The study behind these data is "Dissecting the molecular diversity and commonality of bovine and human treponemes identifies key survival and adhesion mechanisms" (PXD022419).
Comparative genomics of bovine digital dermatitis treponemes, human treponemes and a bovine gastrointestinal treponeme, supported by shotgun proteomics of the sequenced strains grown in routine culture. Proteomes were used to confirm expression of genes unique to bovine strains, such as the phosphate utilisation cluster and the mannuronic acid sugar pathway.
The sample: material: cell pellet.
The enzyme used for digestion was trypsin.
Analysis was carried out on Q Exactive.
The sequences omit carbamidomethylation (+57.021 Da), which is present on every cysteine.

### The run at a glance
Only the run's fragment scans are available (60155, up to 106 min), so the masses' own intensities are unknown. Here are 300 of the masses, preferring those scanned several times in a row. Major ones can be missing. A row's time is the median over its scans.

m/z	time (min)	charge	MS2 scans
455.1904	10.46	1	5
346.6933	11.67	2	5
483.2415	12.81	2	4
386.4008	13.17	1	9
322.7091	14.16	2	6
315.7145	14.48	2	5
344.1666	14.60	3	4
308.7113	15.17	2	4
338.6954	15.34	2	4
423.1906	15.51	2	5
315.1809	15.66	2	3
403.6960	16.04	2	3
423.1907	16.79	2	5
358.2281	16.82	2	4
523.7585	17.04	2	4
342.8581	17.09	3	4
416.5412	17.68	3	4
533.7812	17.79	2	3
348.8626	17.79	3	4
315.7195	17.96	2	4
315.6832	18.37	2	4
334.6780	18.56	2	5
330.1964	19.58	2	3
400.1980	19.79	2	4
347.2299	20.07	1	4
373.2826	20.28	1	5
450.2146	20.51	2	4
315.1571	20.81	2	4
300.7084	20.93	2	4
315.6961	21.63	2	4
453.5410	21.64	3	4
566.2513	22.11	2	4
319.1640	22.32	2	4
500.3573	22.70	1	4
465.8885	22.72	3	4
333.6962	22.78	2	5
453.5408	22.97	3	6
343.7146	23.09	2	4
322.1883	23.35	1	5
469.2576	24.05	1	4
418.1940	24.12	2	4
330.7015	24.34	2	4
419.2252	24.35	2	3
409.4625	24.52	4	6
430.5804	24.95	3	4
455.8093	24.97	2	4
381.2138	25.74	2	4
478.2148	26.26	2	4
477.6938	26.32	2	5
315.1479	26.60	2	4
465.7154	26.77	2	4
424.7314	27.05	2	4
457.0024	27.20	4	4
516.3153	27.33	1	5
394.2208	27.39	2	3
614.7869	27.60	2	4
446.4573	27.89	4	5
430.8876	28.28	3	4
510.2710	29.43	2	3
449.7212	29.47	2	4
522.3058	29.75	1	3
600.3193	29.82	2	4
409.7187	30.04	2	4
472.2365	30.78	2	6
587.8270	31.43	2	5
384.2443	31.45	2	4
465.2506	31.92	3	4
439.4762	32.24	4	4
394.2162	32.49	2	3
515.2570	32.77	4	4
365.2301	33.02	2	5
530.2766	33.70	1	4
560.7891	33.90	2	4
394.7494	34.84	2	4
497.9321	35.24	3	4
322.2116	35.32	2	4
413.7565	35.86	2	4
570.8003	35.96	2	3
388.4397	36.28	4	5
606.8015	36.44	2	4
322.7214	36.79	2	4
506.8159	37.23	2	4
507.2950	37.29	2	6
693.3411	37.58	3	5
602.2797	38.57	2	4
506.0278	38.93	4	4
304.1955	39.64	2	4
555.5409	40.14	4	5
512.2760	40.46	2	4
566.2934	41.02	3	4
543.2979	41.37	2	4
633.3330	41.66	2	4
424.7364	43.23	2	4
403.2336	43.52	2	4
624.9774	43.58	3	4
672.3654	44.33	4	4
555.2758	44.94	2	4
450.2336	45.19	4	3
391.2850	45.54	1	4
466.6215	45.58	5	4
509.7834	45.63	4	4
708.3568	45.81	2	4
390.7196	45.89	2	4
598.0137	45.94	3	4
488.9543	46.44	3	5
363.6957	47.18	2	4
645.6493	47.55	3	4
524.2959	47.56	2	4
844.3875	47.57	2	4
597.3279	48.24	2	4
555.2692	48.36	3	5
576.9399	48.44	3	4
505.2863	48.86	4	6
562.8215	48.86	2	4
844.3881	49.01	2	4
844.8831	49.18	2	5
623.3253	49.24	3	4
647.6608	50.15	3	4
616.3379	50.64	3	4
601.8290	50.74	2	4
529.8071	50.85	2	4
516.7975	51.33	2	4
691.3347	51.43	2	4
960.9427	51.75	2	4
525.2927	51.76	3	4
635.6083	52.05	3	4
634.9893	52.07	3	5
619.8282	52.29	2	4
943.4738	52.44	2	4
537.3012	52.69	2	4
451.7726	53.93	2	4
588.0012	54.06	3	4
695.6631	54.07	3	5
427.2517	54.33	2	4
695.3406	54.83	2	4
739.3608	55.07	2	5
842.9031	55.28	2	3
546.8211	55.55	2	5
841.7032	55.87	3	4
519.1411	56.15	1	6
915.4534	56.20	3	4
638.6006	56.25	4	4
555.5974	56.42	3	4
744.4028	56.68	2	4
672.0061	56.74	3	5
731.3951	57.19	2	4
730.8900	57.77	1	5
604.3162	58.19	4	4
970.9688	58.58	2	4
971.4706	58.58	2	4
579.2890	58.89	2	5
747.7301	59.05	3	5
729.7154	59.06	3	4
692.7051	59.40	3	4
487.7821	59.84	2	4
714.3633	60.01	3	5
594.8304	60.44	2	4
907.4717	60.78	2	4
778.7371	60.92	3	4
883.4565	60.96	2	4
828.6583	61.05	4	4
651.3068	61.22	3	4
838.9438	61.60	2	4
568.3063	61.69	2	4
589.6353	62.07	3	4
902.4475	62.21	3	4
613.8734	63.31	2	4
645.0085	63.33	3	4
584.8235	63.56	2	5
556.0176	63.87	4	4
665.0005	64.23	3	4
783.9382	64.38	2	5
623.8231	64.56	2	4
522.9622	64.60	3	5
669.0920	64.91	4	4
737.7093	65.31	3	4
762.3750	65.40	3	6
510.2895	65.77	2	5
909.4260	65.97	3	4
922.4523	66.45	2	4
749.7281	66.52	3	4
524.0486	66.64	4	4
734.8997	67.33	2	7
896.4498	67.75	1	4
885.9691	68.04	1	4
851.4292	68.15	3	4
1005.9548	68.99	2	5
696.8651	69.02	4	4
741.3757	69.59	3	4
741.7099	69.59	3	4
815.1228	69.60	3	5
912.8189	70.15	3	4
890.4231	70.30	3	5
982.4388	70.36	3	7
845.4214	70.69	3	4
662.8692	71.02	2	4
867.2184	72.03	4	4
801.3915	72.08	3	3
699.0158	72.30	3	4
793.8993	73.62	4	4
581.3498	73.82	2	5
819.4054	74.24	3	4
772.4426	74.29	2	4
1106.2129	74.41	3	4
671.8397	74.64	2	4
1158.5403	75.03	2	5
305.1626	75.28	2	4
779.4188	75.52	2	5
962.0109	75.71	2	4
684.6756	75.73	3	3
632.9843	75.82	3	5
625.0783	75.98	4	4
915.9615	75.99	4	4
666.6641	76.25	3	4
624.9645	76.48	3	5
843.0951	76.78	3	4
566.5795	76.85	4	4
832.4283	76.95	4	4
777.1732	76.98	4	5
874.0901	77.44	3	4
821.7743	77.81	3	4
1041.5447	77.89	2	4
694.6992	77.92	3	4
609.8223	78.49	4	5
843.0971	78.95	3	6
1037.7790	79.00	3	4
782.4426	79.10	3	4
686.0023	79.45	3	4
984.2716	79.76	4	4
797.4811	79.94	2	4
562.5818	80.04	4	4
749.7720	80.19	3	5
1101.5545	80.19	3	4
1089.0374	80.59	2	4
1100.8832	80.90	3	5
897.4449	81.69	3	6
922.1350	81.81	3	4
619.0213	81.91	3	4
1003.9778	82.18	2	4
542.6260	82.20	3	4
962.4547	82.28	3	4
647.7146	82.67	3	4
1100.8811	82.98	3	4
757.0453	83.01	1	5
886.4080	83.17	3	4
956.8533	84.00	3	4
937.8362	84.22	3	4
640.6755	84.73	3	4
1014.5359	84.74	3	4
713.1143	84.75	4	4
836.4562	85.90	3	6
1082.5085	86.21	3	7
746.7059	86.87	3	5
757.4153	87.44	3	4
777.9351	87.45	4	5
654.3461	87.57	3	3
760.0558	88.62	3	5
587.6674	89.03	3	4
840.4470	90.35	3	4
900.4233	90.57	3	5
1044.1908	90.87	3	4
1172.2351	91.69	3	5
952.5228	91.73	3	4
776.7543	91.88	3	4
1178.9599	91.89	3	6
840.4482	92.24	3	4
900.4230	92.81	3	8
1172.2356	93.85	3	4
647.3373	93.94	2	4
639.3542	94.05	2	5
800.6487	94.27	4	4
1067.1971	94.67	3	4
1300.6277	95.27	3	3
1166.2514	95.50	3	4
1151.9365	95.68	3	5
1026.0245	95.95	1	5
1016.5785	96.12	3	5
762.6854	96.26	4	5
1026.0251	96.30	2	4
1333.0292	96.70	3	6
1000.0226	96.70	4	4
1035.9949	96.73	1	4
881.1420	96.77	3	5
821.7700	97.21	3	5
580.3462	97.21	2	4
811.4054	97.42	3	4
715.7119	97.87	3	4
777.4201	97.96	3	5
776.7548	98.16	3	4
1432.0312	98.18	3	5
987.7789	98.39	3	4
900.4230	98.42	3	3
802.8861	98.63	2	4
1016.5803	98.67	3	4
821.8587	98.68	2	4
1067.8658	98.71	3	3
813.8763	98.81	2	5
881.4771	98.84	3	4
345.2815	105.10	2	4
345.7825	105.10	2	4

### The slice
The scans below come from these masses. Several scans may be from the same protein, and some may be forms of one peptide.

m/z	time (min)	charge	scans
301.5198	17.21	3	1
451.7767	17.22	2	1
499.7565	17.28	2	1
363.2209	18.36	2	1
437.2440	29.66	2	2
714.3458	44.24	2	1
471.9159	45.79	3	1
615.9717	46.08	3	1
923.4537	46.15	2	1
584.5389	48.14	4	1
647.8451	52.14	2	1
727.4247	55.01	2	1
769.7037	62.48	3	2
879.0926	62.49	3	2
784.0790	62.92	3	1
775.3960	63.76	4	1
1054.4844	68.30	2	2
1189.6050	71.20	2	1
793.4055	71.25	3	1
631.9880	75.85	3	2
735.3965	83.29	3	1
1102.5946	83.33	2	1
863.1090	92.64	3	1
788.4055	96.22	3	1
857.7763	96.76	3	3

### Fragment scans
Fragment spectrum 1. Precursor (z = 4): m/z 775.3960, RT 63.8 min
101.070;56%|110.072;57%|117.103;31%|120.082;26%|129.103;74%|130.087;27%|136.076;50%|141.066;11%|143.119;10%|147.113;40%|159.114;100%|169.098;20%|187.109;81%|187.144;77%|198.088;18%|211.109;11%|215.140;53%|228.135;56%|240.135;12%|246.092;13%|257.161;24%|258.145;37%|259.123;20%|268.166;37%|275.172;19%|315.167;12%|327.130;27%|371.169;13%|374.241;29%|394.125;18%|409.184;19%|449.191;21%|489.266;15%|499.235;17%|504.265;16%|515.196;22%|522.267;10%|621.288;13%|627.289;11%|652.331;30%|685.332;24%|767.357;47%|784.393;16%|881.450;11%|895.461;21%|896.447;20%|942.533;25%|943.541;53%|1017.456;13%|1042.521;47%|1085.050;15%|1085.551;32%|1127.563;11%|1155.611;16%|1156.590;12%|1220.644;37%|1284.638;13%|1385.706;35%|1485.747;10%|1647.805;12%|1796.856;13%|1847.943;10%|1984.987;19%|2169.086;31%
Peaks accounted for: imm Q = 101.070; imm H = 110.072; imm F = 120.082; y(1)-H2O = 129.103; y(1)-NH3 = 130.087; imm Y = 136.076; y(1) = 147.113; a(2) = 159.114; b(2)-H2O = 169.098; b(2) = 187.109; int(VQ) = 228.135; int(GMG) = 246.092; y(2)-H2O = 257.161; y(2)-NH3 = 258.145; b(3)-H2O = 268.166; y(2) = 275.172; int(SVQ) = 315.167; y(3) = 374.241; int(DYD) = 394.125; int(PSHS) = 409.184; y(4) = 489.266; int(PSHSI) = 522.267; y(5) = 652.331; int(PSHSIY) = 685.332; y(6) = 767.357; y(7) = 895.461; y(8) = 1042.521; y(18) 2+ = 1085.050; y(18) 2+ iso1 = 1085.551; y(9) = 1155.611; y(10) = 1284.638; y(11) = 1385.706; y(13) = 1647.805; y(15) = 1847.943; y(16) = 1984.987; y(18) = 2169.086
Rank 1: VSVQGTGMGLPSHSIYVTELFKDYDVQK
Confidence: confident
Not ruled out: none in contention

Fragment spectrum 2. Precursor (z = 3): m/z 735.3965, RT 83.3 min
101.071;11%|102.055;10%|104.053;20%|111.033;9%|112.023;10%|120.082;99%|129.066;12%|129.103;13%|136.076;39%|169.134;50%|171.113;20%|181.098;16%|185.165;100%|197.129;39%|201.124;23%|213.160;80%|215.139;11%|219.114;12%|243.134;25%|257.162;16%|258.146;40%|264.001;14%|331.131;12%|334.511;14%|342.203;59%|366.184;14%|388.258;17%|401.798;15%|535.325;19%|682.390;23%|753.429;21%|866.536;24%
Peaks accounted for: imm Q = 101.071; imm E = 102.055; imm M = 104.053; imm F = 120.082; y(1)-H2O = 129.103; int(PV-CO) = 169.134; a(2) = 185.165; int(PV) = 197.129; b(2) = 213.160; int(LE-CO) = 215.139; int(AF) = 219.114; int(LE) = 243.134; y(2)-H2O = 257.162; y(2)-NH3 = 258.146; b(3) = 342.203; int(AFF) = 366.184; y(3) = 388.258; y(4) = 535.325; y(5) = 682.390; y(6) = 753.429
Rank 1: VLELPVPTMGGEDIAFFLQK
Confidence: fairly confident
Not ruled out: none in contention

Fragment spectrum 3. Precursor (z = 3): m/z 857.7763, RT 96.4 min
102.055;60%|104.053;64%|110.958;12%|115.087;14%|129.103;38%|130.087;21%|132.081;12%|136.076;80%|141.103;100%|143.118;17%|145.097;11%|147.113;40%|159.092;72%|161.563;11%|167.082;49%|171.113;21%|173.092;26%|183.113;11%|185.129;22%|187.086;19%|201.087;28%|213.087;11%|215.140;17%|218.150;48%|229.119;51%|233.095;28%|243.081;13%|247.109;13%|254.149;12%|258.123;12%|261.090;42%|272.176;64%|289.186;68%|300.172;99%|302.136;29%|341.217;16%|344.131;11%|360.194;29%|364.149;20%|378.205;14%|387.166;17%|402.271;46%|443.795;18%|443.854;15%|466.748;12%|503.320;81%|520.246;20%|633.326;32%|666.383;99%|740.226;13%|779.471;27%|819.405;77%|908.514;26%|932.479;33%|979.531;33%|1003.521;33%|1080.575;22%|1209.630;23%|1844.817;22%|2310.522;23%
Peaks accounted for: imm E = 102.055; imm M = 104.053; y(1)-H2O = 129.103; y(1)-NH3 = 130.087; imm Y = 136.076; int(AV-CO) = 143.118; y(3) 2+ = 145.097; y(1) = 147.113; imm W = 159.092; int(AV) = 171.113; int(TA) = 173.092; int(LA) = 185.129; int(AE) = 201.087; int(TL) = 215.140; y(2) = 218.150; int(VE) = 229.119; int(EM-CO) = 233.095; int(EM-H2O) = 243.081; int(WA) = 258.123; int(EM) = 261.090; a(2) = 272.176; y(3) = 289.186; b(2) = 300.172; int(ETA) = 302.136; int(GVLA) = 341.217; int(LYT-H2O) = 360.194; int(AEY) = 364.149; int(LYT) = 378.205; int(WAE) = 387.166; y(4) = 402.271; y(5) = 503.320; y(6) = 666.383; y(7) = 779.471; b(7) = 819.405; y(8) = 908.514; b(8) = 932.479; y(9) = 979.531; b(9) = 1003.521; y(10) = 1080.575; y(11) = 1209.630
Rank 1: LWAEYGVLAVEMETAELYTLAAK
Confidence: confident
Not ruled out: none in contention

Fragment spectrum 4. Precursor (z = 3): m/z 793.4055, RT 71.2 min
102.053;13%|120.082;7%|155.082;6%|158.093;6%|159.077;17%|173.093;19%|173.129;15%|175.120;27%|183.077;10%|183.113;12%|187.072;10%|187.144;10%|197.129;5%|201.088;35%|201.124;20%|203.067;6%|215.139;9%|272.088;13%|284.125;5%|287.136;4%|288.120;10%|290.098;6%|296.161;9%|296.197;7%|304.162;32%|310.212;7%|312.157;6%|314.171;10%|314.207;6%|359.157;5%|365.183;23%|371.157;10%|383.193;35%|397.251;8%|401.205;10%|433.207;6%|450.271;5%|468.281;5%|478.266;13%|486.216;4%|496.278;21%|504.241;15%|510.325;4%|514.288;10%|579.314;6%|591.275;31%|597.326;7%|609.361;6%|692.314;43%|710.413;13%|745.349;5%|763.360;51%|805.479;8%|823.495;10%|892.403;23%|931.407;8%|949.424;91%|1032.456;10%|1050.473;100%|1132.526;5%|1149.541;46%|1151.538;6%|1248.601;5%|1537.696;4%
Peaks accounted for: y(1)-NH3 = 158.093; int(TG) = 159.077; a(2) = 173.093; int(LS-CO) = 173.129; y(1) = 175.120; b(2)-H2O = 183.077; int(LS-H2O) = 183.113; int(GE) = 187.072; int(LT-CO) = 187.144; int(LT-H2O) = 197.129; b(2) = 201.088; int(LS) = 201.124; int(SD) = 203.067; int(LT) = 215.139; int(SDS-H2O) = 272.088; y(2)-NH3 = 287.136; int(TGE) = 288.120; int(SDS) = 290.098; b(3)-H2O = 296.161; int(LSI-H2O) = 296.197; y(2) = 304.162; b(3) = 314.171; int(LSI) = 314.207; int(TGEA) = 359.157; b(4)-H2O = 383.193; b(4) = 401.205; y(3) = 433.207; b(5)-H2O = 496.278; y(4) = 504.241; b(5) = 514.288; y(5) = 591.275; b(6)-H2O = 609.361; b(7)-H2O = 710.413; y(7)-H2O = 745.349; y(7) = 763.360; b(8)-H2O = 823.495; y(8) = 892.403; y(9)-H2O = 931.407; y(9) = 949.424; y(10)-H2O = 1032.456; y(10) = 1050.473; y(11) = 1149.541; y(12) = 1248.601; y(15) = 1537.696
Rank 1: EALSILTISDSVVTGEATSAEER
Confidence: confident
Not ruled out: none in contention

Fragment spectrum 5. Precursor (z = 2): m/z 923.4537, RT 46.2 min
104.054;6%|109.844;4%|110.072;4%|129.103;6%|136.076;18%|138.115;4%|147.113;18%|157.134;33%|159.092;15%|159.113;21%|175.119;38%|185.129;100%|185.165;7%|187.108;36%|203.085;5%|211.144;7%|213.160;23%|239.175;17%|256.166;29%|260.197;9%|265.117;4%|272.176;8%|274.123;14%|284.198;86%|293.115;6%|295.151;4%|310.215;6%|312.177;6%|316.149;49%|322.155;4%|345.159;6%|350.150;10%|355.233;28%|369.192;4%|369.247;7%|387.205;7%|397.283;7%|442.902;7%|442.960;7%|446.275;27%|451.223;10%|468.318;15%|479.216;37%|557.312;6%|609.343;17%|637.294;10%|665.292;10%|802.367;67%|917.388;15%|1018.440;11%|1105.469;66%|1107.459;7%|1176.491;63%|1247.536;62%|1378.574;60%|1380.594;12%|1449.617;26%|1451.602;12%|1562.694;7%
Peaks accounted for: imm M = 104.054; imm H = 110.072; a(2) = 157.134; y(1) = 175.119; b(2) = 185.129; int(LV-CO) = 185.165; int(AM) = 203.085; int(LV) = 213.160; int(AMA) = 274.123; b(3) = 284.198; y(2)-NH3 = 295.151; y(2) = 312.177; int(AMAA) = 345.159; int(LAMA) = 387.205; b(4) = 397.283; b(5) = 468.318; y(7) = 802.367; y(8) = 917.388; y(9) = 1018.440; y(10) = 1105.469; y(11) = 1176.491; y(12) = 1247.536; y(13) = 1378.574; y(14) = 1449.617; y(15) = 1562.694
Rank 1: ALVLAMAASTDSGMNTHR
Confidence: confident
Not ruled out: none in contention

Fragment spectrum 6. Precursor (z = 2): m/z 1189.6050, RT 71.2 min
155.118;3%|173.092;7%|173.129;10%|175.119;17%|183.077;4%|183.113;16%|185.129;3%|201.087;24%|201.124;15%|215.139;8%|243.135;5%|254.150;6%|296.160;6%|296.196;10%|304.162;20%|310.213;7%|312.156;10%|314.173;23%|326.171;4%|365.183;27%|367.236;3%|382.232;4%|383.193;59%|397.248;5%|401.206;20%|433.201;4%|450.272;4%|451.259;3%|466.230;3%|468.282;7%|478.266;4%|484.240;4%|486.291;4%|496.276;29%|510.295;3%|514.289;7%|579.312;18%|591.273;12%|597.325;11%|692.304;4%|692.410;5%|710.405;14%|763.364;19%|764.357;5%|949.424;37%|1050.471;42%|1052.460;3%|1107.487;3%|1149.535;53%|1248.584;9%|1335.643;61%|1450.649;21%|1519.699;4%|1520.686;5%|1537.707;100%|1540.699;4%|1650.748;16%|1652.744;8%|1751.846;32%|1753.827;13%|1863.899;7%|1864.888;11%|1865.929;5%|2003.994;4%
Same neutral mass as scan 4, at another charge and at about the same time. The peaks in common include scan 4's y(3), y(5), y(7), y(9), y(10), y(11), y(12) and y(15).
Peaks accounted for: a(2) = 173.092; int(LS-CO) = 173.129; y(1) = 175.119; b(2)-H2O = 183.077; int(LS-H2O) = 183.113; int(AL) = 185.129; b(2) = 201.087; int(LS) = 201.124; int(LT) = 215.139; b(3)-H2O = 296.160; y(2) = 304.162; b(3) = 314.173; b(4)-H2O = 383.193; b(4) = 401.206; y(3) = 433.201; a(5) = 486.291; b(5)-H2O = 496.276; b(5) = 514.289; y(5) = 591.273; b(7)-H2O = 710.405; y(7) = 763.364; y(9) = 949.424; y(10) = 1050.471; y(11) = 1149.535; y(12) = 1248.584; y(13) = 1335.643; y(14) = 1450.649; y(15)-H2O = 1519.699; y(15)-NH3 = 1520.686; y(15) = 1537.707; y(17) = 1751.846; y(18) = 1864.888
Rank 1: EALSILTISDSVVTGEATSAEER
Confidence: confident
Not ruled out: none in contention

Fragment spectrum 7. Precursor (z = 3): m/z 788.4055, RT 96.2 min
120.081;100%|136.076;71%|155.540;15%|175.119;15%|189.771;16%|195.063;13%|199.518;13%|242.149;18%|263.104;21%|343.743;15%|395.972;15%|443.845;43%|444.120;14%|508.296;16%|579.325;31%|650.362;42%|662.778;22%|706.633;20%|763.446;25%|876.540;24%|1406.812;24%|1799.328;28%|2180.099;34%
Peaks accounted for: imm F = 120.081; imm Y = 136.076; y(1) = 175.119; int(AAV) = 242.149; b(2) = 263.104; y(5) = 579.325; y(6) = 650.362; y(7) = 763.446; y(8) = 876.540
Rank 1: FDVEENTFYLGTALLAAVAYR
Confidence: fairly confident
Not ruled out: none in contention

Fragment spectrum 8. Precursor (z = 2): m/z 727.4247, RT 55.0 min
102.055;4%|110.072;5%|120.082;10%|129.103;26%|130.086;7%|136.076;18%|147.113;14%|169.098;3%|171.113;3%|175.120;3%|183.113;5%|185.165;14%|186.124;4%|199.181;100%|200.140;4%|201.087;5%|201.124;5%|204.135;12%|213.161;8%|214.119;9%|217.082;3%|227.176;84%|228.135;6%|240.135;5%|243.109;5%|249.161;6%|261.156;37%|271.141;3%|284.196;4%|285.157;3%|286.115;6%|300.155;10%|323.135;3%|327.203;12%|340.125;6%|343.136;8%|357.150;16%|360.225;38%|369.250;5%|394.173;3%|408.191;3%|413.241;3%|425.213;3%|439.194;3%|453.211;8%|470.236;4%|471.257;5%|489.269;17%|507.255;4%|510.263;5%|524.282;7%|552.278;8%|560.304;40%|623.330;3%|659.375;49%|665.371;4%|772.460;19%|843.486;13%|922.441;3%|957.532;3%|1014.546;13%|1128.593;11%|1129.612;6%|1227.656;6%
Peaks accounted for: imm E = 102.055; y(1)-H2O = 129.103; y(1)-NH3 = 130.086; y(1) = 147.113; int(VA) = 171.113; int(LV-CO) = 185.165; y(2)-H2O = 186.124; a(2) = 199.181; int(AE) = 201.087; y(2) = 204.135; int(LV) = 213.161; int(VN) = 214.119; b(2) = 227.176; int(GNA) = 243.109; y(3) = 261.156; int(VNG) = 271.141; int(AIV) = 284.196; int(NGN) = 286.115; int(VAE) = 300.155; int(LVN) = 327.203; int(NGNA) = 357.150; y(4) = 360.225; y(9)-H2O 2+ = 413.241; y(5)-H2O = 471.257; y(5) = 489.269; y(6) = 560.304; y(7) = 659.375; b(7)-NH3 = 665.371; y(8) = 772.460; y(9) = 843.486; y(10) = 957.532; y(11) = 1014.546; y(12) = 1128.593; y(13) = 1227.656
Rank 1: LLVNGNAIVAEVGGK
Confidence: confident
Not ruled out: none in contention

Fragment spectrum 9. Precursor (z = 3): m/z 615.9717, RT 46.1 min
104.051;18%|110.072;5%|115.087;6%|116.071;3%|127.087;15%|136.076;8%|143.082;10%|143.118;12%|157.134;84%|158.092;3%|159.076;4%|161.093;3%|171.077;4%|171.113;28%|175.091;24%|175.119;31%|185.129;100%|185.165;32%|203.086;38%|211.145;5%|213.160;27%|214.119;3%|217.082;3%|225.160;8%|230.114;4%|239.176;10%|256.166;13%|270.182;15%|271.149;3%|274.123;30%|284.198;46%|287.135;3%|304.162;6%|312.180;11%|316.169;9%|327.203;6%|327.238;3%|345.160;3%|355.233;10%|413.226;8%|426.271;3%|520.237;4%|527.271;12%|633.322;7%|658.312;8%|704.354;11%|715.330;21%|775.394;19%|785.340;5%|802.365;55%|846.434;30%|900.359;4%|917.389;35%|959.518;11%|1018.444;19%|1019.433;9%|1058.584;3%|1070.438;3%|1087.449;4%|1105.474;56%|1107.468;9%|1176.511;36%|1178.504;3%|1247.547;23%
The same neutral mass as scan 5, at another charge and at about the same time. Shared peaks include that scan's y(1), y(2), y(7), y(8), y(9), y(10), y(11) and y(12).
Peaks accounted for: imm M = 104.051; imm H = 110.072; int(AA-CO) = 115.087; int(AA) = 143.082; a(2) = 157.134; y(1)-NH3 = 158.092; int(AS) = 159.076; int(AM-CO) = 175.091; y(1) = 175.119; b(2) = 185.129; int(LV-CO) = 185.165; int(AM) = 203.086; int(LV) = 213.160; int(TD) = 217.082; int(AAS) = 230.114; int(AMA) = 274.123; b(3) = 284.198; y(2) = 312.180; int(LAM) = 316.169; int(AMAA) = 345.160; y(3) = 413.226; y(4) = 527.271; y(5) = 658.312; y(6) = 715.330; y(7)-NH3 = 785.340; y(7) = 802.365; y(8)-NH3 = 900.359; y(8) = 917.389; y(9) = 1018.444; y(10) = 1105.474; y(11) = 1176.511; y(12) = 1247.547
Rank 1: ALVLAMAASTDSGMNTHR
Confidence: confident
Not ruled out: none in contention
Probably mixed in: VAVIAAAISEER, 2+, precursor 614.85. Ions: b(2) = 171.113; b(3) = 270.182; y(2) = 304.162; y(4) = 520.237; y(5) = 633.322; y(7) = 775.394; y(8) = 846.434; y(9) = 959.518; y(10) = 1058.584

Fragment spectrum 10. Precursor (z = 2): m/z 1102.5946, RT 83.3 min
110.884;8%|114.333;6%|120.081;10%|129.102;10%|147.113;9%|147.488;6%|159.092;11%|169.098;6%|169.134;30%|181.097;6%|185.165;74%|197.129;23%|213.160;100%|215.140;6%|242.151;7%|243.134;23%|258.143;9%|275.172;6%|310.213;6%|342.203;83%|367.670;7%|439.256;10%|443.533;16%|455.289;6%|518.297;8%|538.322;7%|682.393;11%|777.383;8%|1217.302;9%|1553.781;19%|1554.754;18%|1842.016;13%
Same neutral mass as scan 2, in a different charge state and at about the same time. The peaks in common include scan 2's b(2), b(3) and y(5).
Peaks accounted for: imm F = 120.081; y(1)-H2O = 129.102; y(1) = 147.113; int(PV-CO) = 169.134; a(2) = 185.165; int(PV) = 197.129; b(2) = 213.160; int(LE-CO) = 215.140; int(LQ) = 242.151; int(LE) = 243.134; y(2)-NH3 = 258.143; y(2) = 275.172; int(LPV) = 310.213; b(3) = 342.203; int(ELPV) = 439.256; b(4) = 455.289; y(4)-NH3 = 518.297; y(5) = 682.393; y(14) 2+ = 777.383; y(14) = 1553.781
Rank 1: VLELPVPTMGGEDIAFFLQK
Confidence: fairly confident
Not ruled out: none in contention

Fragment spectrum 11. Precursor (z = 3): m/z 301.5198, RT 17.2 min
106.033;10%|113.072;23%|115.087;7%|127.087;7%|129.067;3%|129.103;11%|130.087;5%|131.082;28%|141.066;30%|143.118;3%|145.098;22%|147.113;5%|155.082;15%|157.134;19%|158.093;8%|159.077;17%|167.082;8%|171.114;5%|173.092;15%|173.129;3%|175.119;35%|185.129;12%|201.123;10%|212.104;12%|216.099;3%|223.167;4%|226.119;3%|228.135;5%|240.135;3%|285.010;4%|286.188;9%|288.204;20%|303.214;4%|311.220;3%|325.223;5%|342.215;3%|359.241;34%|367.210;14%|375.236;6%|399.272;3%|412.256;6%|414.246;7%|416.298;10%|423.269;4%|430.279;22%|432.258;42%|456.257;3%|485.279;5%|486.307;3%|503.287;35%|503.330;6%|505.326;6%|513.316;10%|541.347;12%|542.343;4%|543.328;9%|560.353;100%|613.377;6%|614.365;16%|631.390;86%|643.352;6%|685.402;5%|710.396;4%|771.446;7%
Peaks accounted for: y(1)-H2O = 129.103; y(1)-NH3 = 130.087; a(2) = 143.118; y(1) = 147.113; b(2) = 171.114; int(AGS) = 216.099; y(2)-NH3 = 286.188; y(2) = 303.214; y(3)-NH3 = 399.272; int(GSLR) = 414.246; y(3) = 416.298; y(4)-NH3 = 486.307; y(4) = 503.330; y(5)-H2O = 542.343; y(5)-NH3 = 543.328; y(5) = 560.353; y(6)-H2O = 613.377; y(6)-NH3 = 614.365; y(6) = 631.390; y(8)-H2O = 771.446
Rank 1: IGTAGSLRK
Confidence: confident
Not ruled out: none in contention

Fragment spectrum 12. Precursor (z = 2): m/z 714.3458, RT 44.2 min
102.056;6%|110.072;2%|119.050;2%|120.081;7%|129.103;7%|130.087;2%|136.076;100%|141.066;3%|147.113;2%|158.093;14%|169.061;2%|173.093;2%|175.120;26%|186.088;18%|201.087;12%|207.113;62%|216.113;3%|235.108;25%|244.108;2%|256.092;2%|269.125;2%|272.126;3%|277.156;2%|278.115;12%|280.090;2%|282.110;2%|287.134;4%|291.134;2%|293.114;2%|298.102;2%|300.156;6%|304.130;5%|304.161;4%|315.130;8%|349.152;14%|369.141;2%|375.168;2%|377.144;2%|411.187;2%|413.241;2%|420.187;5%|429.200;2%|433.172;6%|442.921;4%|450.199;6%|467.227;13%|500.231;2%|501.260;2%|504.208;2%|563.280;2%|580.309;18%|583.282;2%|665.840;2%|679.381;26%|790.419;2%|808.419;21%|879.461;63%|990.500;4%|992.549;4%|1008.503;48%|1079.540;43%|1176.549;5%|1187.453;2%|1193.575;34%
Peaks accounted for: imm E = 102.056; imm Y = 136.076; y(1)-NH3 = 158.093; int(AE-CO) = 173.093; y(1) = 175.120; int(NA) = 186.088; int(AE) = 201.087; a(2) = 207.113; b(2) = 235.108; int(AEA) = 272.126; int(LY) = 277.156; int(YN) = 278.115; y(2)-NH3 = 287.134; int(YE) = 293.114; int(AEV) = 300.156; y(2) = 304.161; int(NAE) = 315.130; b(3) = 349.152; int(AEVL) = 413.241; b(4) = 420.187; int(EAEV) = 429.200; y(3)-NH3 = 450.199; y(3) = 467.227; y(4)-NH3 = 563.280; y(4) = 580.309; y(5) = 679.381; y(6)-H2O = 790.419; y(6) = 808.419; y(7) = 879.461; y(8)-H2O = 990.500; y(8) = 1008.503; y(9) = 1079.540; y(10)-NH3 = 1176.549; y(10) = 1193.575
Rank 1: AYNAEAEVLYER
Confidence: confident
Not ruled out: none in contention

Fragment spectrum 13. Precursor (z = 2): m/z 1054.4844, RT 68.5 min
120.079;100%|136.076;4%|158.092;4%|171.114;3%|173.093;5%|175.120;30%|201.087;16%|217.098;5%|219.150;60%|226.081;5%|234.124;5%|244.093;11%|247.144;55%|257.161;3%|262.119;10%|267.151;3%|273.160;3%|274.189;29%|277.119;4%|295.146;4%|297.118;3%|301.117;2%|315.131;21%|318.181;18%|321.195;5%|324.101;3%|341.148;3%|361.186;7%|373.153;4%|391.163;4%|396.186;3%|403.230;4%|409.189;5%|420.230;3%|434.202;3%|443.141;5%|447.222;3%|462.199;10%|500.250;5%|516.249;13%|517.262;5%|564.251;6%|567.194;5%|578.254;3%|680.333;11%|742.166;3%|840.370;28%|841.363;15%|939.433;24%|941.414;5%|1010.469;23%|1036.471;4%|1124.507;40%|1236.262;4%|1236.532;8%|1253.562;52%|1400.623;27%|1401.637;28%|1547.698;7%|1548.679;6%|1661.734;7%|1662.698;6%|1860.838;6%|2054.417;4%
Peaks accounted for: imm F = 120.079; imm Y = 136.076; y(1)-NH3 = 158.092; int(VA) = 171.114; int(AE-CO) = 173.093; y(1) = 175.120; int(AE) = 201.087; a(2) = 219.150; int(EN-H2O) = 226.081; int(NF-CO) = 234.124; int(EN) = 244.093; b(2) = 247.144; y(2)-NH3 = 257.161; int(NF) = 262.119; int(FF-CO) = 267.151; y(2) = 274.189; int(FE) = 277.119; int(FF) = 295.146; int(AEN-H2O) = 297.118; int(AEN) = 315.131; b(3) = 318.181; int(CY) = 324.101; int(ENF-H2O) = 373.153; int(ENF) = 391.163; y(3) = 403.230; int(NFF) = 409.189; b(4) = 447.222; int(AENF) = 462.199; y(4)-NH3 = 500.250; y(5) = 680.333; y(6) = 840.370; y(7) = 939.433; y(8) = 1010.469; y(9) = 1124.507; y(10)-NH3 = 1236.532; y(10) = 1253.562; y(11) = 1400.623; y(11) iso1 = 1401.637; y(12) = 1547.698; y(13) = 1661.734
Rank 1: FVAENFFENAVCYNEVR
Confidence: confident
Not ruled out: none in contention

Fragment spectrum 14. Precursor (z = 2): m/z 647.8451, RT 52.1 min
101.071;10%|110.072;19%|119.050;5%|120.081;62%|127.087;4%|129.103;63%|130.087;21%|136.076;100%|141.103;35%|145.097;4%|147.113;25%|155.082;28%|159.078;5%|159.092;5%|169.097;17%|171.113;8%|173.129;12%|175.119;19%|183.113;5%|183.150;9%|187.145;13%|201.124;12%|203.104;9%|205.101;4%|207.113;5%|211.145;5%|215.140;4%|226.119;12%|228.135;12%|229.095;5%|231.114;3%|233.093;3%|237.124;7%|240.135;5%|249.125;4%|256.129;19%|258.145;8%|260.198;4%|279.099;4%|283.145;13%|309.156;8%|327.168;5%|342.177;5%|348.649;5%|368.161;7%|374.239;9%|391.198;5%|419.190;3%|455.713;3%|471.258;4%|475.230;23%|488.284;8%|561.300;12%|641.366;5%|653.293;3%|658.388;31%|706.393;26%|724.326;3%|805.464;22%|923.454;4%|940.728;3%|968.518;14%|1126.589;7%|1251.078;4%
Peaks accounted for: imm F = 120.081; int(PG-CO) = 127.087; y(1)-H2O = 129.103; y(1)-NH3 = 130.087; imm Y = 136.076; a(2) = 141.103; y(1) = 147.113; int(PG) = 155.082; int(GT) = 159.078; b(2) = 169.097; int(GL) = 171.113; b(3) = 226.119; int(LN) = 228.135; int(NN) = 229.095; int(PGT) = 256.129; y(2) = 260.198; b(4)-H2O = 309.156; b(4) = 327.168; int(LNN) = 342.177; int(YFG) = 368.161; y(3) = 374.239; int(PGTY) = 419.190; y(4)-NH3 = 471.258; y(4) = 488.284; y(6)-NH3 = 641.366; y(6) = 658.388; y(7) = 805.464; y(8) = 968.518; y(10) = 1126.589
Rank 1: APGTYFGLNNLK
Confidence: confident
Not ruled out: none in contention

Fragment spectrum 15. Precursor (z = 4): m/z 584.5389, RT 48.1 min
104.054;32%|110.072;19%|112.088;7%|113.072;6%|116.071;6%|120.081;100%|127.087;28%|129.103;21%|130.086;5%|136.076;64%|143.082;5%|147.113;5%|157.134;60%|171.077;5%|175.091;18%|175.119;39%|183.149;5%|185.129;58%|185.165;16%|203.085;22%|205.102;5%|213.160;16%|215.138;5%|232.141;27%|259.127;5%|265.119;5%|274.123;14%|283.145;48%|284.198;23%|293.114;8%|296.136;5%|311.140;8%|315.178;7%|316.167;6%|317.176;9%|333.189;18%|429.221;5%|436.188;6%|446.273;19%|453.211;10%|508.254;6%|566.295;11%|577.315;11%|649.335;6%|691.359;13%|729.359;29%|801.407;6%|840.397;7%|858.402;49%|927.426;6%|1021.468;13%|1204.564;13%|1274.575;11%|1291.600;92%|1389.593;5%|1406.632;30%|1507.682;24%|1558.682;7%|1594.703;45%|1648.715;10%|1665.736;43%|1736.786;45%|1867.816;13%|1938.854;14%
Compared with scan 9, the neutral mass is about 489.23 Da heavier. The peaks in common include scan 9's b(2), b(3) and y(1). Moved by the same mass: scan 9's y(2) to 801.407 (y(6) here), y(6) to 1204.564 (y(10) here), y(7) to 1291.600 (y(11) here), y(8) to 1406.632 (y(12) here), y(9) to 1507.682 (y(13) here).
Peaks accounted for: imm M = 104.054; imm H = 110.072; imm R-NH3 = 112.088; imm F = 120.081; int(AA) = 143.082; a(2) = 157.134; int(AM-CO) = 175.091; y(1) = 175.119; b(2) = 185.129; int(LV-CO) = 185.165; int(AM) = 203.085; int(LV) = 213.160; y(2) = 232.141; int(AMA) = 274.123; b(3) = 284.198; int(LAM) = 316.167; y(4) = 508.254; y(6) = 801.407; y(10) = 1204.564; y(11)-NH3 = 1274.575; y(11) = 1291.600; y(12)-NH3 = 1389.593; y(12) = 1406.632; y(13) = 1507.682; y(14) = 1594.703; y(15)-NH3 = 1648.715; y(15) = 1665.736; y(16) = 1736.786; y(17) = 1867.816; y(18) = 1938.854
Rank 1: ALVLAMAASTDSGMNTHRFEGR
Confidence: confident
Not ruled out: none in contention
Probably mixed in: FYEYIYDR, 2+, precursor 584.77. Ions: b(2) = 311.140; y(3) = 453.211; y(4) = 566.295; y(5) = 729.359; y(6) = 858.402; y(7) = 1021.468

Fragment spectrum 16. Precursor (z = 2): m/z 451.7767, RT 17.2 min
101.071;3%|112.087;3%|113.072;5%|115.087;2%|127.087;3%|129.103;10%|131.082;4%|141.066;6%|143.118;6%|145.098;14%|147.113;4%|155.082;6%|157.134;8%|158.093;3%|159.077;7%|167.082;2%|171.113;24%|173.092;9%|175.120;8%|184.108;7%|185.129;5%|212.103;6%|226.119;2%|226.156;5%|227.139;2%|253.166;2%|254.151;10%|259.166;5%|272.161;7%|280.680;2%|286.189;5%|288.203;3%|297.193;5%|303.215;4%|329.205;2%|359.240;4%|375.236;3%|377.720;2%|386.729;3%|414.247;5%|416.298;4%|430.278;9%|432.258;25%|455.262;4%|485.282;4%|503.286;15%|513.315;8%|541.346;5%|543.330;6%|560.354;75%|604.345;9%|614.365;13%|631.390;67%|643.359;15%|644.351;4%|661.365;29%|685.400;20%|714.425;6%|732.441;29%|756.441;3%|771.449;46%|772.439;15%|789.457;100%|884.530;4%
The same neutral mass as scan 11, in a different charge state and at about the same time. The peaks in common include that scan's b(2), y(1), y(2), y(3), y(5) and y(6).
Peaks accounted for: imm R-NH3 = 112.087; y(1)-H2O = 129.103; int(GT-CO) = 131.082; int(GT-H2O) = 141.066; a(2) = 143.118; int(TA-CO) = 145.098; y(1) = 147.113; int(TA-H2O) = 155.082; int(GT) = 159.077; b(2) = 171.113; int(TA) = 173.092; b(3)-H2O = 254.151; b(3) = 272.161; y(5) 2+ = 280.680; y(2)-NH3 = 286.189; y(2) = 303.215; int(GSLR) = 414.247; y(3) = 416.298; y(5)-NH3 = 543.330; y(5) = 560.354; y(6)-NH3 = 614.365; y(6) = 631.390; y(7)-H2O = 714.425; y(7) = 732.441; b(8) = 756.441; y(8)-H2O = 771.449; y(8)-NH3 = 772.439; y(8) = 789.457
Rank 1: IGTAGSLRK
Confidence: confident
Not ruled out: none in contention

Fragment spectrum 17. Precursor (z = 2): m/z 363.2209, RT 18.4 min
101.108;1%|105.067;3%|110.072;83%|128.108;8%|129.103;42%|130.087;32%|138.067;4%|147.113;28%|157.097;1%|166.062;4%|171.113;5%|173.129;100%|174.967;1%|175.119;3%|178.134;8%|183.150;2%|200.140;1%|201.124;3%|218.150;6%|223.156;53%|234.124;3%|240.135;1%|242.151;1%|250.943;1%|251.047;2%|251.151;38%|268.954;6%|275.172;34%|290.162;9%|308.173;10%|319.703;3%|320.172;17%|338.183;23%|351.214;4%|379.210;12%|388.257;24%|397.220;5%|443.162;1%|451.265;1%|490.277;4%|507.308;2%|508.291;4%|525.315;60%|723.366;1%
Peaks accounted for: imm K = 101.108; imm H = 110.072; y(1)-H2O = 129.103; y(1)-NH3 = 130.087; y(1) = 147.113; int(IG) = 171.113; a(2) = 173.129; y(2)-H2O = 200.140; b(2) = 201.124; y(2) = 218.150; int(IH-CO) = 223.156; int(IGA) = 242.151; int(IH) = 251.151; y(3) = 275.172; int(HIG) = 308.173; y(6) 2+ = 319.703; b(3)-H2O = 320.172; b(3) = 338.183; int(HIGA) = 379.210; y(4) = 388.257; b(4) = 451.265; b(5)-H2O = 490.277; b(5) = 508.291; y(5) = 525.315
Rank 1: SIHIGAK
Confidence: confident
Not ruled out: none in contention

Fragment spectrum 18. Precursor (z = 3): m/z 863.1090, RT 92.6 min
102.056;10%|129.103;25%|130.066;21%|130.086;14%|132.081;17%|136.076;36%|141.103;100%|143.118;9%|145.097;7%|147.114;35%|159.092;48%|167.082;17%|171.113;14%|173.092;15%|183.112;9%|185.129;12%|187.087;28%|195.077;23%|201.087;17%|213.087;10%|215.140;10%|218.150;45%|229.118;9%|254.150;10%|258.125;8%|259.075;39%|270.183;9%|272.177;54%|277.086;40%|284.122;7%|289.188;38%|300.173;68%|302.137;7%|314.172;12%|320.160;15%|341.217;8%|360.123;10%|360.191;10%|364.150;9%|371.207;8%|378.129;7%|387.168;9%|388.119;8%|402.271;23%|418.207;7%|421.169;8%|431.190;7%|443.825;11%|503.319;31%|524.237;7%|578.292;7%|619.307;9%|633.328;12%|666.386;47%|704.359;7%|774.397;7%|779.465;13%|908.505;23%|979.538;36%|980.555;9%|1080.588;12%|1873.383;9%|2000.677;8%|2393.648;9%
Against scan 3, this peptide measures about 16.00 Da heavier. Recurring here: that scan's y(3) 2+, y(4), y(5), y(6), y(7), y(8), y(9) and y(10).
Peaks accounted for: imm E = 102.056; y(1)-H2O = 129.103; y(1)-NH3 = 130.086; imm Y = 136.076; int(AV-CO) = 143.118; y(3) 2+ = 145.097; y(1) = 147.114; imm W = 159.092; int(AV) = 171.113; int(TA) = 173.092; int(LA) = 185.129; int(AE) = 201.087; int(TL) = 215.140; y(2) = 218.150; int(VE) = 229.118; int(WA) = 258.125; int(EM[+15.9949]-H2O) = 259.075; int(GVL) = 270.183; a(2) = 272.177; int(EM[+15.9949]) = 277.086; int(ETA-H2O) = 284.122; y(3) = 289.188; b(2) = 300.173; int(ETA) = 302.137; int(AEL) = 314.172; int(YGV) = 320.160; int(GVLA) = 341.217; int(AEY) = 364.150; b(3) = 371.207; int(WAE) = 387.168; y(4) = 402.271; int(AEYG) = 421.169; y(5) = 503.319; y(6) = 666.386; y(7) = 779.465; y(8) = 908.505; y(9) = 979.538; y(10) = 1080.588
Rank 1: LWAEYGVLAVEM[+15.9949]ETAELYTLAAK
Confidence: confident
Not ruled out: none in contention

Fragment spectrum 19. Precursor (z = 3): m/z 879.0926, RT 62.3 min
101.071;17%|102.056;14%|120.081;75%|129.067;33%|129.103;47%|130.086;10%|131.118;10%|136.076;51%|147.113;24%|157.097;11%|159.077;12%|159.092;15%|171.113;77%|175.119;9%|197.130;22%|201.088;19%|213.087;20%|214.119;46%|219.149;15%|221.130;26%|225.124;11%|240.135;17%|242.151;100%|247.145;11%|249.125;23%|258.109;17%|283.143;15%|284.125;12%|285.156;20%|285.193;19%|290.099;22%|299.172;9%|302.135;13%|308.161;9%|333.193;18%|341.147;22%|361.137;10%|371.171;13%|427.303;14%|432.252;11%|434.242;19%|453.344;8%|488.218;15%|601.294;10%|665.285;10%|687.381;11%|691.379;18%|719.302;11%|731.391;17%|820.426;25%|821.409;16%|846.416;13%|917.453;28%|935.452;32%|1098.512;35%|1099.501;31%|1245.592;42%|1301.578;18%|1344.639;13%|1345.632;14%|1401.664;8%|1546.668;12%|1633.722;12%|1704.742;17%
Peaks accounted for: int(GA-CO) = 101.071; imm E = 102.056; imm F = 120.081; int(GA) = 129.067; y(1)-H2O = 129.103; y(1)-NH3 = 130.086; imm Y = 136.076; y(1) = 147.113; int(VG) = 157.097; int(AS) = 159.077; imm W = 159.092; b(2) = 171.113; int(AE) = 201.088; int(VGG) = 214.119; int(FV-CO) = 219.149; int(TF-CO) = 221.130; b(3) = 242.151; int(FV) = 247.145; int(TF) = 249.125; int(GAE) = 258.109; int(AET-H2O) = 284.125; int(GGVA) = 285.156; int(SSD) = 290.099; int(AET) = 302.135; y(2) = 333.193; int(ASSD) = 361.137; y(3) = 434.242; b(6)-H2O = 601.294; y(5) = 691.379; y(6) = 820.426; y(7)-H2O = 917.453; y(7) = 935.452; y(8) = 1098.512; y(9) = 1245.592; y(10) = 1344.639; y(10) iso1 = 1345.632; y(13) = 1633.722
Rank 1: IGAETFVGGVASSDVFYDEKETWK
Confidence: confident
Not ruled out: none in contention

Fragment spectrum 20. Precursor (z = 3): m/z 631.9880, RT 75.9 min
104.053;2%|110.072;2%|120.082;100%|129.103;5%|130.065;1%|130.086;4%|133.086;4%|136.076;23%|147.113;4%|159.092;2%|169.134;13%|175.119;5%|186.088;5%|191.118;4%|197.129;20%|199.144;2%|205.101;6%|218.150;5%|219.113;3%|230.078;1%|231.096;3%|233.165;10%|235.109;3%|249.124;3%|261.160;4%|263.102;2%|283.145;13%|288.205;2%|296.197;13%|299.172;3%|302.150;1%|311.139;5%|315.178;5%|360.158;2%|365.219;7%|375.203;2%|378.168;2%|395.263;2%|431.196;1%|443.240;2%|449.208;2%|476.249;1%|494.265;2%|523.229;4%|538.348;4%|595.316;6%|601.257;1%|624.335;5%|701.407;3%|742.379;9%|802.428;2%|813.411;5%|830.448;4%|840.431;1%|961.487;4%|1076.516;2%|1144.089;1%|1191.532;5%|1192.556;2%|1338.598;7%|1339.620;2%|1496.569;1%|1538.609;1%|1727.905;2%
Peaks accounted for: imm F = 120.082; y(1)-H2O = 129.103; y(1)-NH3 = 130.086; imm Y = 136.076; y(1) = 147.113; int(PV-CO) = 169.134; int(FA-CO) = 191.118; int(PV) = 197.129; int(VV) = 199.144; y(2) = 218.150; int(FA) = 219.113; int(ND) = 230.078; int(TE) = 231.096; int(DF-CO) = 235.109; int(FT) = 249.124; int(DF) = 263.102; a(2) = 283.145; int(PVV) = 296.197; b(2) = 311.139; int(FTE-H2O) = 360.158; y(3) = 365.219; int(FTE) = 378.168; int(PVVV) = 395.263; y(4)-H2O = 476.249; y(4) = 494.265; y(5) = 595.316; int(PVVVND) = 624.335; y(6) = 742.379; y(7) = 813.411
Rank 1: FYPVVVNDFAFTEFAK
Confidence: confident
Not ruled out: none in contention
Probably mixed in: LFNALFDDMEYHILR, 3+, precursor 632.98. Ions: y(1) = 175.119; b(2) = 261.160; y(2) = 288.205; b(3) = 375.203; y(4) = 538.348; y(5) = 701.407; y(6) = 830.448; y(8) = 1076.516

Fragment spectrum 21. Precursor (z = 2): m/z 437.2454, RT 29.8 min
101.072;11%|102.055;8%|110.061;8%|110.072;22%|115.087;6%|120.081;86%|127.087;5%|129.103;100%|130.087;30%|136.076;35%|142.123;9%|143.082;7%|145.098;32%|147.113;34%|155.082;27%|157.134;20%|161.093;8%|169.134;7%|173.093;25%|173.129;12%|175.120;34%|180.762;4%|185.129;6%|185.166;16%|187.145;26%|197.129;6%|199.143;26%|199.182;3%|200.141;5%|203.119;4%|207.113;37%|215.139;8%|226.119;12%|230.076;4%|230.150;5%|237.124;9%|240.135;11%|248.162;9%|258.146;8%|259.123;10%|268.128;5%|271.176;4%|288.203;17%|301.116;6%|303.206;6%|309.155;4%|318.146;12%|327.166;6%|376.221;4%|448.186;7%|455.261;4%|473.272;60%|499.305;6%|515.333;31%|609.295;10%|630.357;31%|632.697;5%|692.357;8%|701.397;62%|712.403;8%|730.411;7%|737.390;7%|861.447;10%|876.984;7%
Peaks accounted for: a(2) = 145.098; b(2)-H2O = 155.082; b(2) = 173.093; y(1) = 175.120; b(3)-H2O = 226.119; y(2)-NH3 = 271.176; y(2) = 288.203; int(ADN) = 301.116; y(4) = 515.333; y(5) = 630.357; y(6) = 701.397
Rank 1: ATADNILR
Confidence: confident
Not ruled out: none in contention

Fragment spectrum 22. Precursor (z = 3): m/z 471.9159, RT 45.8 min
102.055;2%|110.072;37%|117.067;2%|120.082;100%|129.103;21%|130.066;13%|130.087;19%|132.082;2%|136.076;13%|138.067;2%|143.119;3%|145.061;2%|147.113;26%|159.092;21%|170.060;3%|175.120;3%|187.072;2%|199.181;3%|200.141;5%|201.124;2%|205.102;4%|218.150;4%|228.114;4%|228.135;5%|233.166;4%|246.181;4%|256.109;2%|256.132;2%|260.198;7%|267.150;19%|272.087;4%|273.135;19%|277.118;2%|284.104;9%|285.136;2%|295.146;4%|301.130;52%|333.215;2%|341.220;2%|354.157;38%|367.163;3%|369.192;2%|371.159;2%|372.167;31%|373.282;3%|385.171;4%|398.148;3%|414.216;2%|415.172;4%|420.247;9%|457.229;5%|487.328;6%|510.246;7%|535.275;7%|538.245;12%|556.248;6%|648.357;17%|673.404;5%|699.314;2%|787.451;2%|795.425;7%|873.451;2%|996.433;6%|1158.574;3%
Peaks accounted for: imm H = 110.072; y(1)-H2O = 129.103; y(1)-NH3 = 130.087; imm Y = 136.076; y(1) = 147.113; imm W = 159.092; int(NL-CO) = 200.141; int(NL) = 228.135; int(APS) = 256.132; y(2) = 260.198; a(2) = 273.135; b(2) = 301.130; int(NLL) = 341.220; b(3)-H2O = 354.157; b(3) = 372.167; y(3) = 373.282; int(WNL) = 414.216; int(NWN) = 415.172; y(4) = 487.328; b(5)-H2O = 538.245; b(5) = 556.248; y(5) = 673.404; y(6) = 787.451
Rank 1: HYAPSANWNLLK
Confidence: confident
Not ruled out: none in contention
Probably mixed in: FFIDSSVK, 2+, precursor 471.75. Ions: y(2) = 246.181; b(2) = 295.146; y(3) = 333.215; y(4) = 420.247; y(5) = 535.275; y(6) = 648.357; y(7) = 795.425

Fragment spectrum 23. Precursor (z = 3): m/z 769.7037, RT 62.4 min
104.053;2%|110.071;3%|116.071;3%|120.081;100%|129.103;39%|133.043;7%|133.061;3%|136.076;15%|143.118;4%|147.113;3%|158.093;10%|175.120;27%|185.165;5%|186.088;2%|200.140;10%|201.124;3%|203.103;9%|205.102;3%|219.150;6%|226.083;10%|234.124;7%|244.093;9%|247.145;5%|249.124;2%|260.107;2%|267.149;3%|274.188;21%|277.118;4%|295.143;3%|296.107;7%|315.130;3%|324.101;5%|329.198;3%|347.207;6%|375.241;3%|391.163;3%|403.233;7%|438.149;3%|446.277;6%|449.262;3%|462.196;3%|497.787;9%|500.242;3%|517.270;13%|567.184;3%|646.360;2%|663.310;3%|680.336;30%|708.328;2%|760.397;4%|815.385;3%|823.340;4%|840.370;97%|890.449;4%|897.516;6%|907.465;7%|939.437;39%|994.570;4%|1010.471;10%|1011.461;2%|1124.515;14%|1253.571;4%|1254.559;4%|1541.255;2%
Against scan 13, the neutral mass is about 199.14 Da heavier. The peaks in common include that scan's y(2), y(3), y(5), y(6), y(7), y(8), y(9) and y(10). Moved by the same mass: scan 13's b(2) to 446.277 (b(4) here), b(4) to 646.360 (b(6) here).
Peaks accounted for: imm F = 120.081; imm C(cam) = 133.043; imm Y = 136.076; y(1)-NH3 = 158.093; y(1) = 175.120; int(NA) = 186.088; b(2) = 200.140; int(FV-CO) = 219.150; int(EN-H2O) = 226.083; int(EN) = 244.093; int(FV) = 247.145; int(FE-CO) = 249.124; int(VC) = 260.107; int(FF-CO) = 267.149; y(2) = 274.188; int(FE) = 277.118; int(FF) = 295.143; int(CY-CO) = 296.107; int(AEN) = 315.130; int(CY) = 324.101; b(3)-H2O = 329.198; b(3) = 347.207; int(KFV) = 375.241; int(ENF) = 391.163; y(3) = 403.233; b(4) = 446.277; int(AENF) = 462.196; y(4)-NH3 = 500.242; y(4) = 517.270; int(CYNE) = 567.184; b(6) = 646.360; y(5)-NH3 = 663.310; y(5) = 680.336; b(7) = 760.397; y(6)-NH3 = 823.340; y(6) = 840.370; b(8)-NH3 = 890.449; b(8) = 907.465; y(7) = 939.437; y(8) = 1010.471; y(9) = 1124.515; y(10) = 1253.571
Rank 1: AKFVAENFFENAVCYNEVR
Confidence: confident
Not ruled out: none in contention

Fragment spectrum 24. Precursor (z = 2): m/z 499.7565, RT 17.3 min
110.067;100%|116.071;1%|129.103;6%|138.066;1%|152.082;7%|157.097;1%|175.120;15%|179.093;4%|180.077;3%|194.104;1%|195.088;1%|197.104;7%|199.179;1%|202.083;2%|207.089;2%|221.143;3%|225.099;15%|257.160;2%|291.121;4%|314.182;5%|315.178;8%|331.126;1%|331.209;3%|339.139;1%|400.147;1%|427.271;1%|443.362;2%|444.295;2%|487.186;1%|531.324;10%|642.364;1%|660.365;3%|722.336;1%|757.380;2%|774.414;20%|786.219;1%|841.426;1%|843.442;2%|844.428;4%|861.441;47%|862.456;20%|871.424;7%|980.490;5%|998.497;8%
Peaks accounted for: int(GV-CO) = 129.103; int(GV) = 157.097; y(1) = 175.120; a(2) = 197.104; int(SN) = 202.083; b(2)-H2O = 207.089; b(2) = 225.099; y(2)-NH3 = 257.160; y(3)-NH3 = 314.182; int(SNE) = 331.126; y(3) = 331.209; b(3) = 339.139; y(4)-NH3 = 427.271; y(4) = 444.295; y(5) = 531.324; y(6)-H2O = 642.364; y(6) = 660.365; y(7)-NH3 = 757.380; y(7) = 774.414; y(8)-H2O = 843.442; y(8)-NH3 = 844.428; y(8) = 861.441; precursor = 998.497
Rank 1: HSNESLGVR
Confidence: confident
Not ruled out: none in contention

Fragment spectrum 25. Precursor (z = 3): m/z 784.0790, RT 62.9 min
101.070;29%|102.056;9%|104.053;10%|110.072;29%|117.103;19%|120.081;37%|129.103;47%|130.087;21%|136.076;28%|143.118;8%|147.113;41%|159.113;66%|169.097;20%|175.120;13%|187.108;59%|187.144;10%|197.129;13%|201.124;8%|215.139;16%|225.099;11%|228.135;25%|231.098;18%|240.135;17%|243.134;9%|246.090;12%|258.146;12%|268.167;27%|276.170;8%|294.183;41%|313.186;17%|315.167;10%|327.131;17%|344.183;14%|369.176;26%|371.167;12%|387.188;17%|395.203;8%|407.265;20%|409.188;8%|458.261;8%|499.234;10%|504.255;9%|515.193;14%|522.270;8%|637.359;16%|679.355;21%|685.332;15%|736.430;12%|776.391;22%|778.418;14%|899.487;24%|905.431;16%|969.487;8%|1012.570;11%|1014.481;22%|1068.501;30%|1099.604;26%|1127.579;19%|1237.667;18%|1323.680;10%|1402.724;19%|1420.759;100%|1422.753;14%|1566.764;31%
Relative to scan 1, this peptide measures about 748.34 Da lighter. The peaks in common include that scan's b(2) and y(1). Shifted by that mass: that scan's y(8) to 294.183 (y(2) here), y(9) to 407.265 (y(3) here), y(11) to 637.359 (y(5) here), y(15) to 1099.604 (y(9) here), y(18) to 1420.759 (y(12) here).
Peaks accounted for: imm Q = 101.070; imm E = 102.056; imm M = 104.053; imm H = 110.072; imm F = 120.081; y(1)-H2O = 129.103; y(1)-NH3 = 130.087; imm Y = 136.076; y(1) = 147.113; a(2) = 159.113; b(2)-H2O = 169.097; b(2) = 187.108; int(SI) = 201.124; int(EL-CO) = 215.139; int(SH) = 225.099; int(VQ) = 228.135; int(TE) = 231.098; int(EL) = 243.134; int(GMG) = 246.090; b(3)-H2O = 268.167; y(2)-H2O = 276.170; y(2) = 294.183; int(SVQ) = 315.167; int(TEL) = 344.183; y(3) = 407.265; int(PSHSI) = 522.270; y(5) = 637.359; int(PSHSIY) = 685.332; y(6) = 736.430; y(7) = 899.487; y(8) = 1012.570; y(9) = 1099.604; y(11) = 1323.680; y(12)-H2O = 1402.724; y(12) = 1420.759
Rank 1: VSVQGTGMGLPSHSIYVTELFK
Confidence: confident
Not ruled out: none in contention

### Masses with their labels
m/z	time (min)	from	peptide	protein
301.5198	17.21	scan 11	IGTAGSLRK	deoD
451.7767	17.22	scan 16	IGTAGSLRK	deoD
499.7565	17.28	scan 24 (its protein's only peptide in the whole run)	HSNESLGVR	Dicarboxylate/amino acid:cation symporter (A0AAE6M8K0) (rests on one peptide)
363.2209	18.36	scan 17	SIHIGAK	deoD
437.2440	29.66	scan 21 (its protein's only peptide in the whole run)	ATADNILR	Glycerate kinase (A0AAE6ITZ2) (rests on one peptide)
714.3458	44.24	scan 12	AYNAEAEVLYER	cpsA
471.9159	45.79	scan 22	HYAPSANWNLLK	deoD
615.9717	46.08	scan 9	ALVLAMAASTDSGMNTHR	deoD
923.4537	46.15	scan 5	ALVLAMAASTDSGMNTHR	deoD
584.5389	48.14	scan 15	ALVLAMAASTDSGMNTHRFEGR	deoD
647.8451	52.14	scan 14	APGTYFGLNNLK	cpsA
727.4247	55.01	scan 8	LLVNGNAIVAEVGGK	cpsA
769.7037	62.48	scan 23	AKFVAENFFENAVCYNEVR	deoD
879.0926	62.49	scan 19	IGAETFVGGVASSDVFYDEKETWK	deoD
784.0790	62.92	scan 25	VSVQGTGMGLPSHSIYVTELFK	deoD
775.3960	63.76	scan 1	VSVQGTGMGLPSHSIYVTELFKDYDVQK	deoD
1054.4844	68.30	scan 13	FVAENFFENAVCYNEVR	deoD
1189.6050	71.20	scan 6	EALSILTISDSVVTGEATSAEER	deoD
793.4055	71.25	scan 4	EALSILTISDSVVTGEATSAEER	deoD
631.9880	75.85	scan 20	FYPVVVNDFAFTEFAK	cpsA
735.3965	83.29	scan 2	VLELPVPTMGGEDIAFFLQK	cpsA
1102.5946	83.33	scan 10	VLELPVPTMGGEDIAFFLQK	cpsA
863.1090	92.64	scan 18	LWAEYGVLAVEM[+15.9949]ETAELYTLAAK	deoD
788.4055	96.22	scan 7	FDVEENTFYLGTALLAAVAYR	cpsA
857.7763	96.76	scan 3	LWAEYGVLAVEMETAELYTLAAK	deoD

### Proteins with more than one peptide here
- Scans 1, 3, 4, 5, 6, 9, 11, 13, 15, 16, 17, 18, 19, 22, 23 and 25: 12 peptides of Uridine phosphorylase (deoD, A0A0B7GV64, Treponema phagedenis). These scans cover residues 2-8, 25-43, 57-84, 88-96, 102-135, 144-190 and 194-216 of its 233 residues.
- Scans 2, 7, 8, 10, 12, 14 and 20: 6 peptides of Amidohydrolase (cpsA, A0A0B7GQX8, Treponema phagedenis). These scans cover residues 51-65, 286-313, 325-356 and 371-391 of its 398 residues.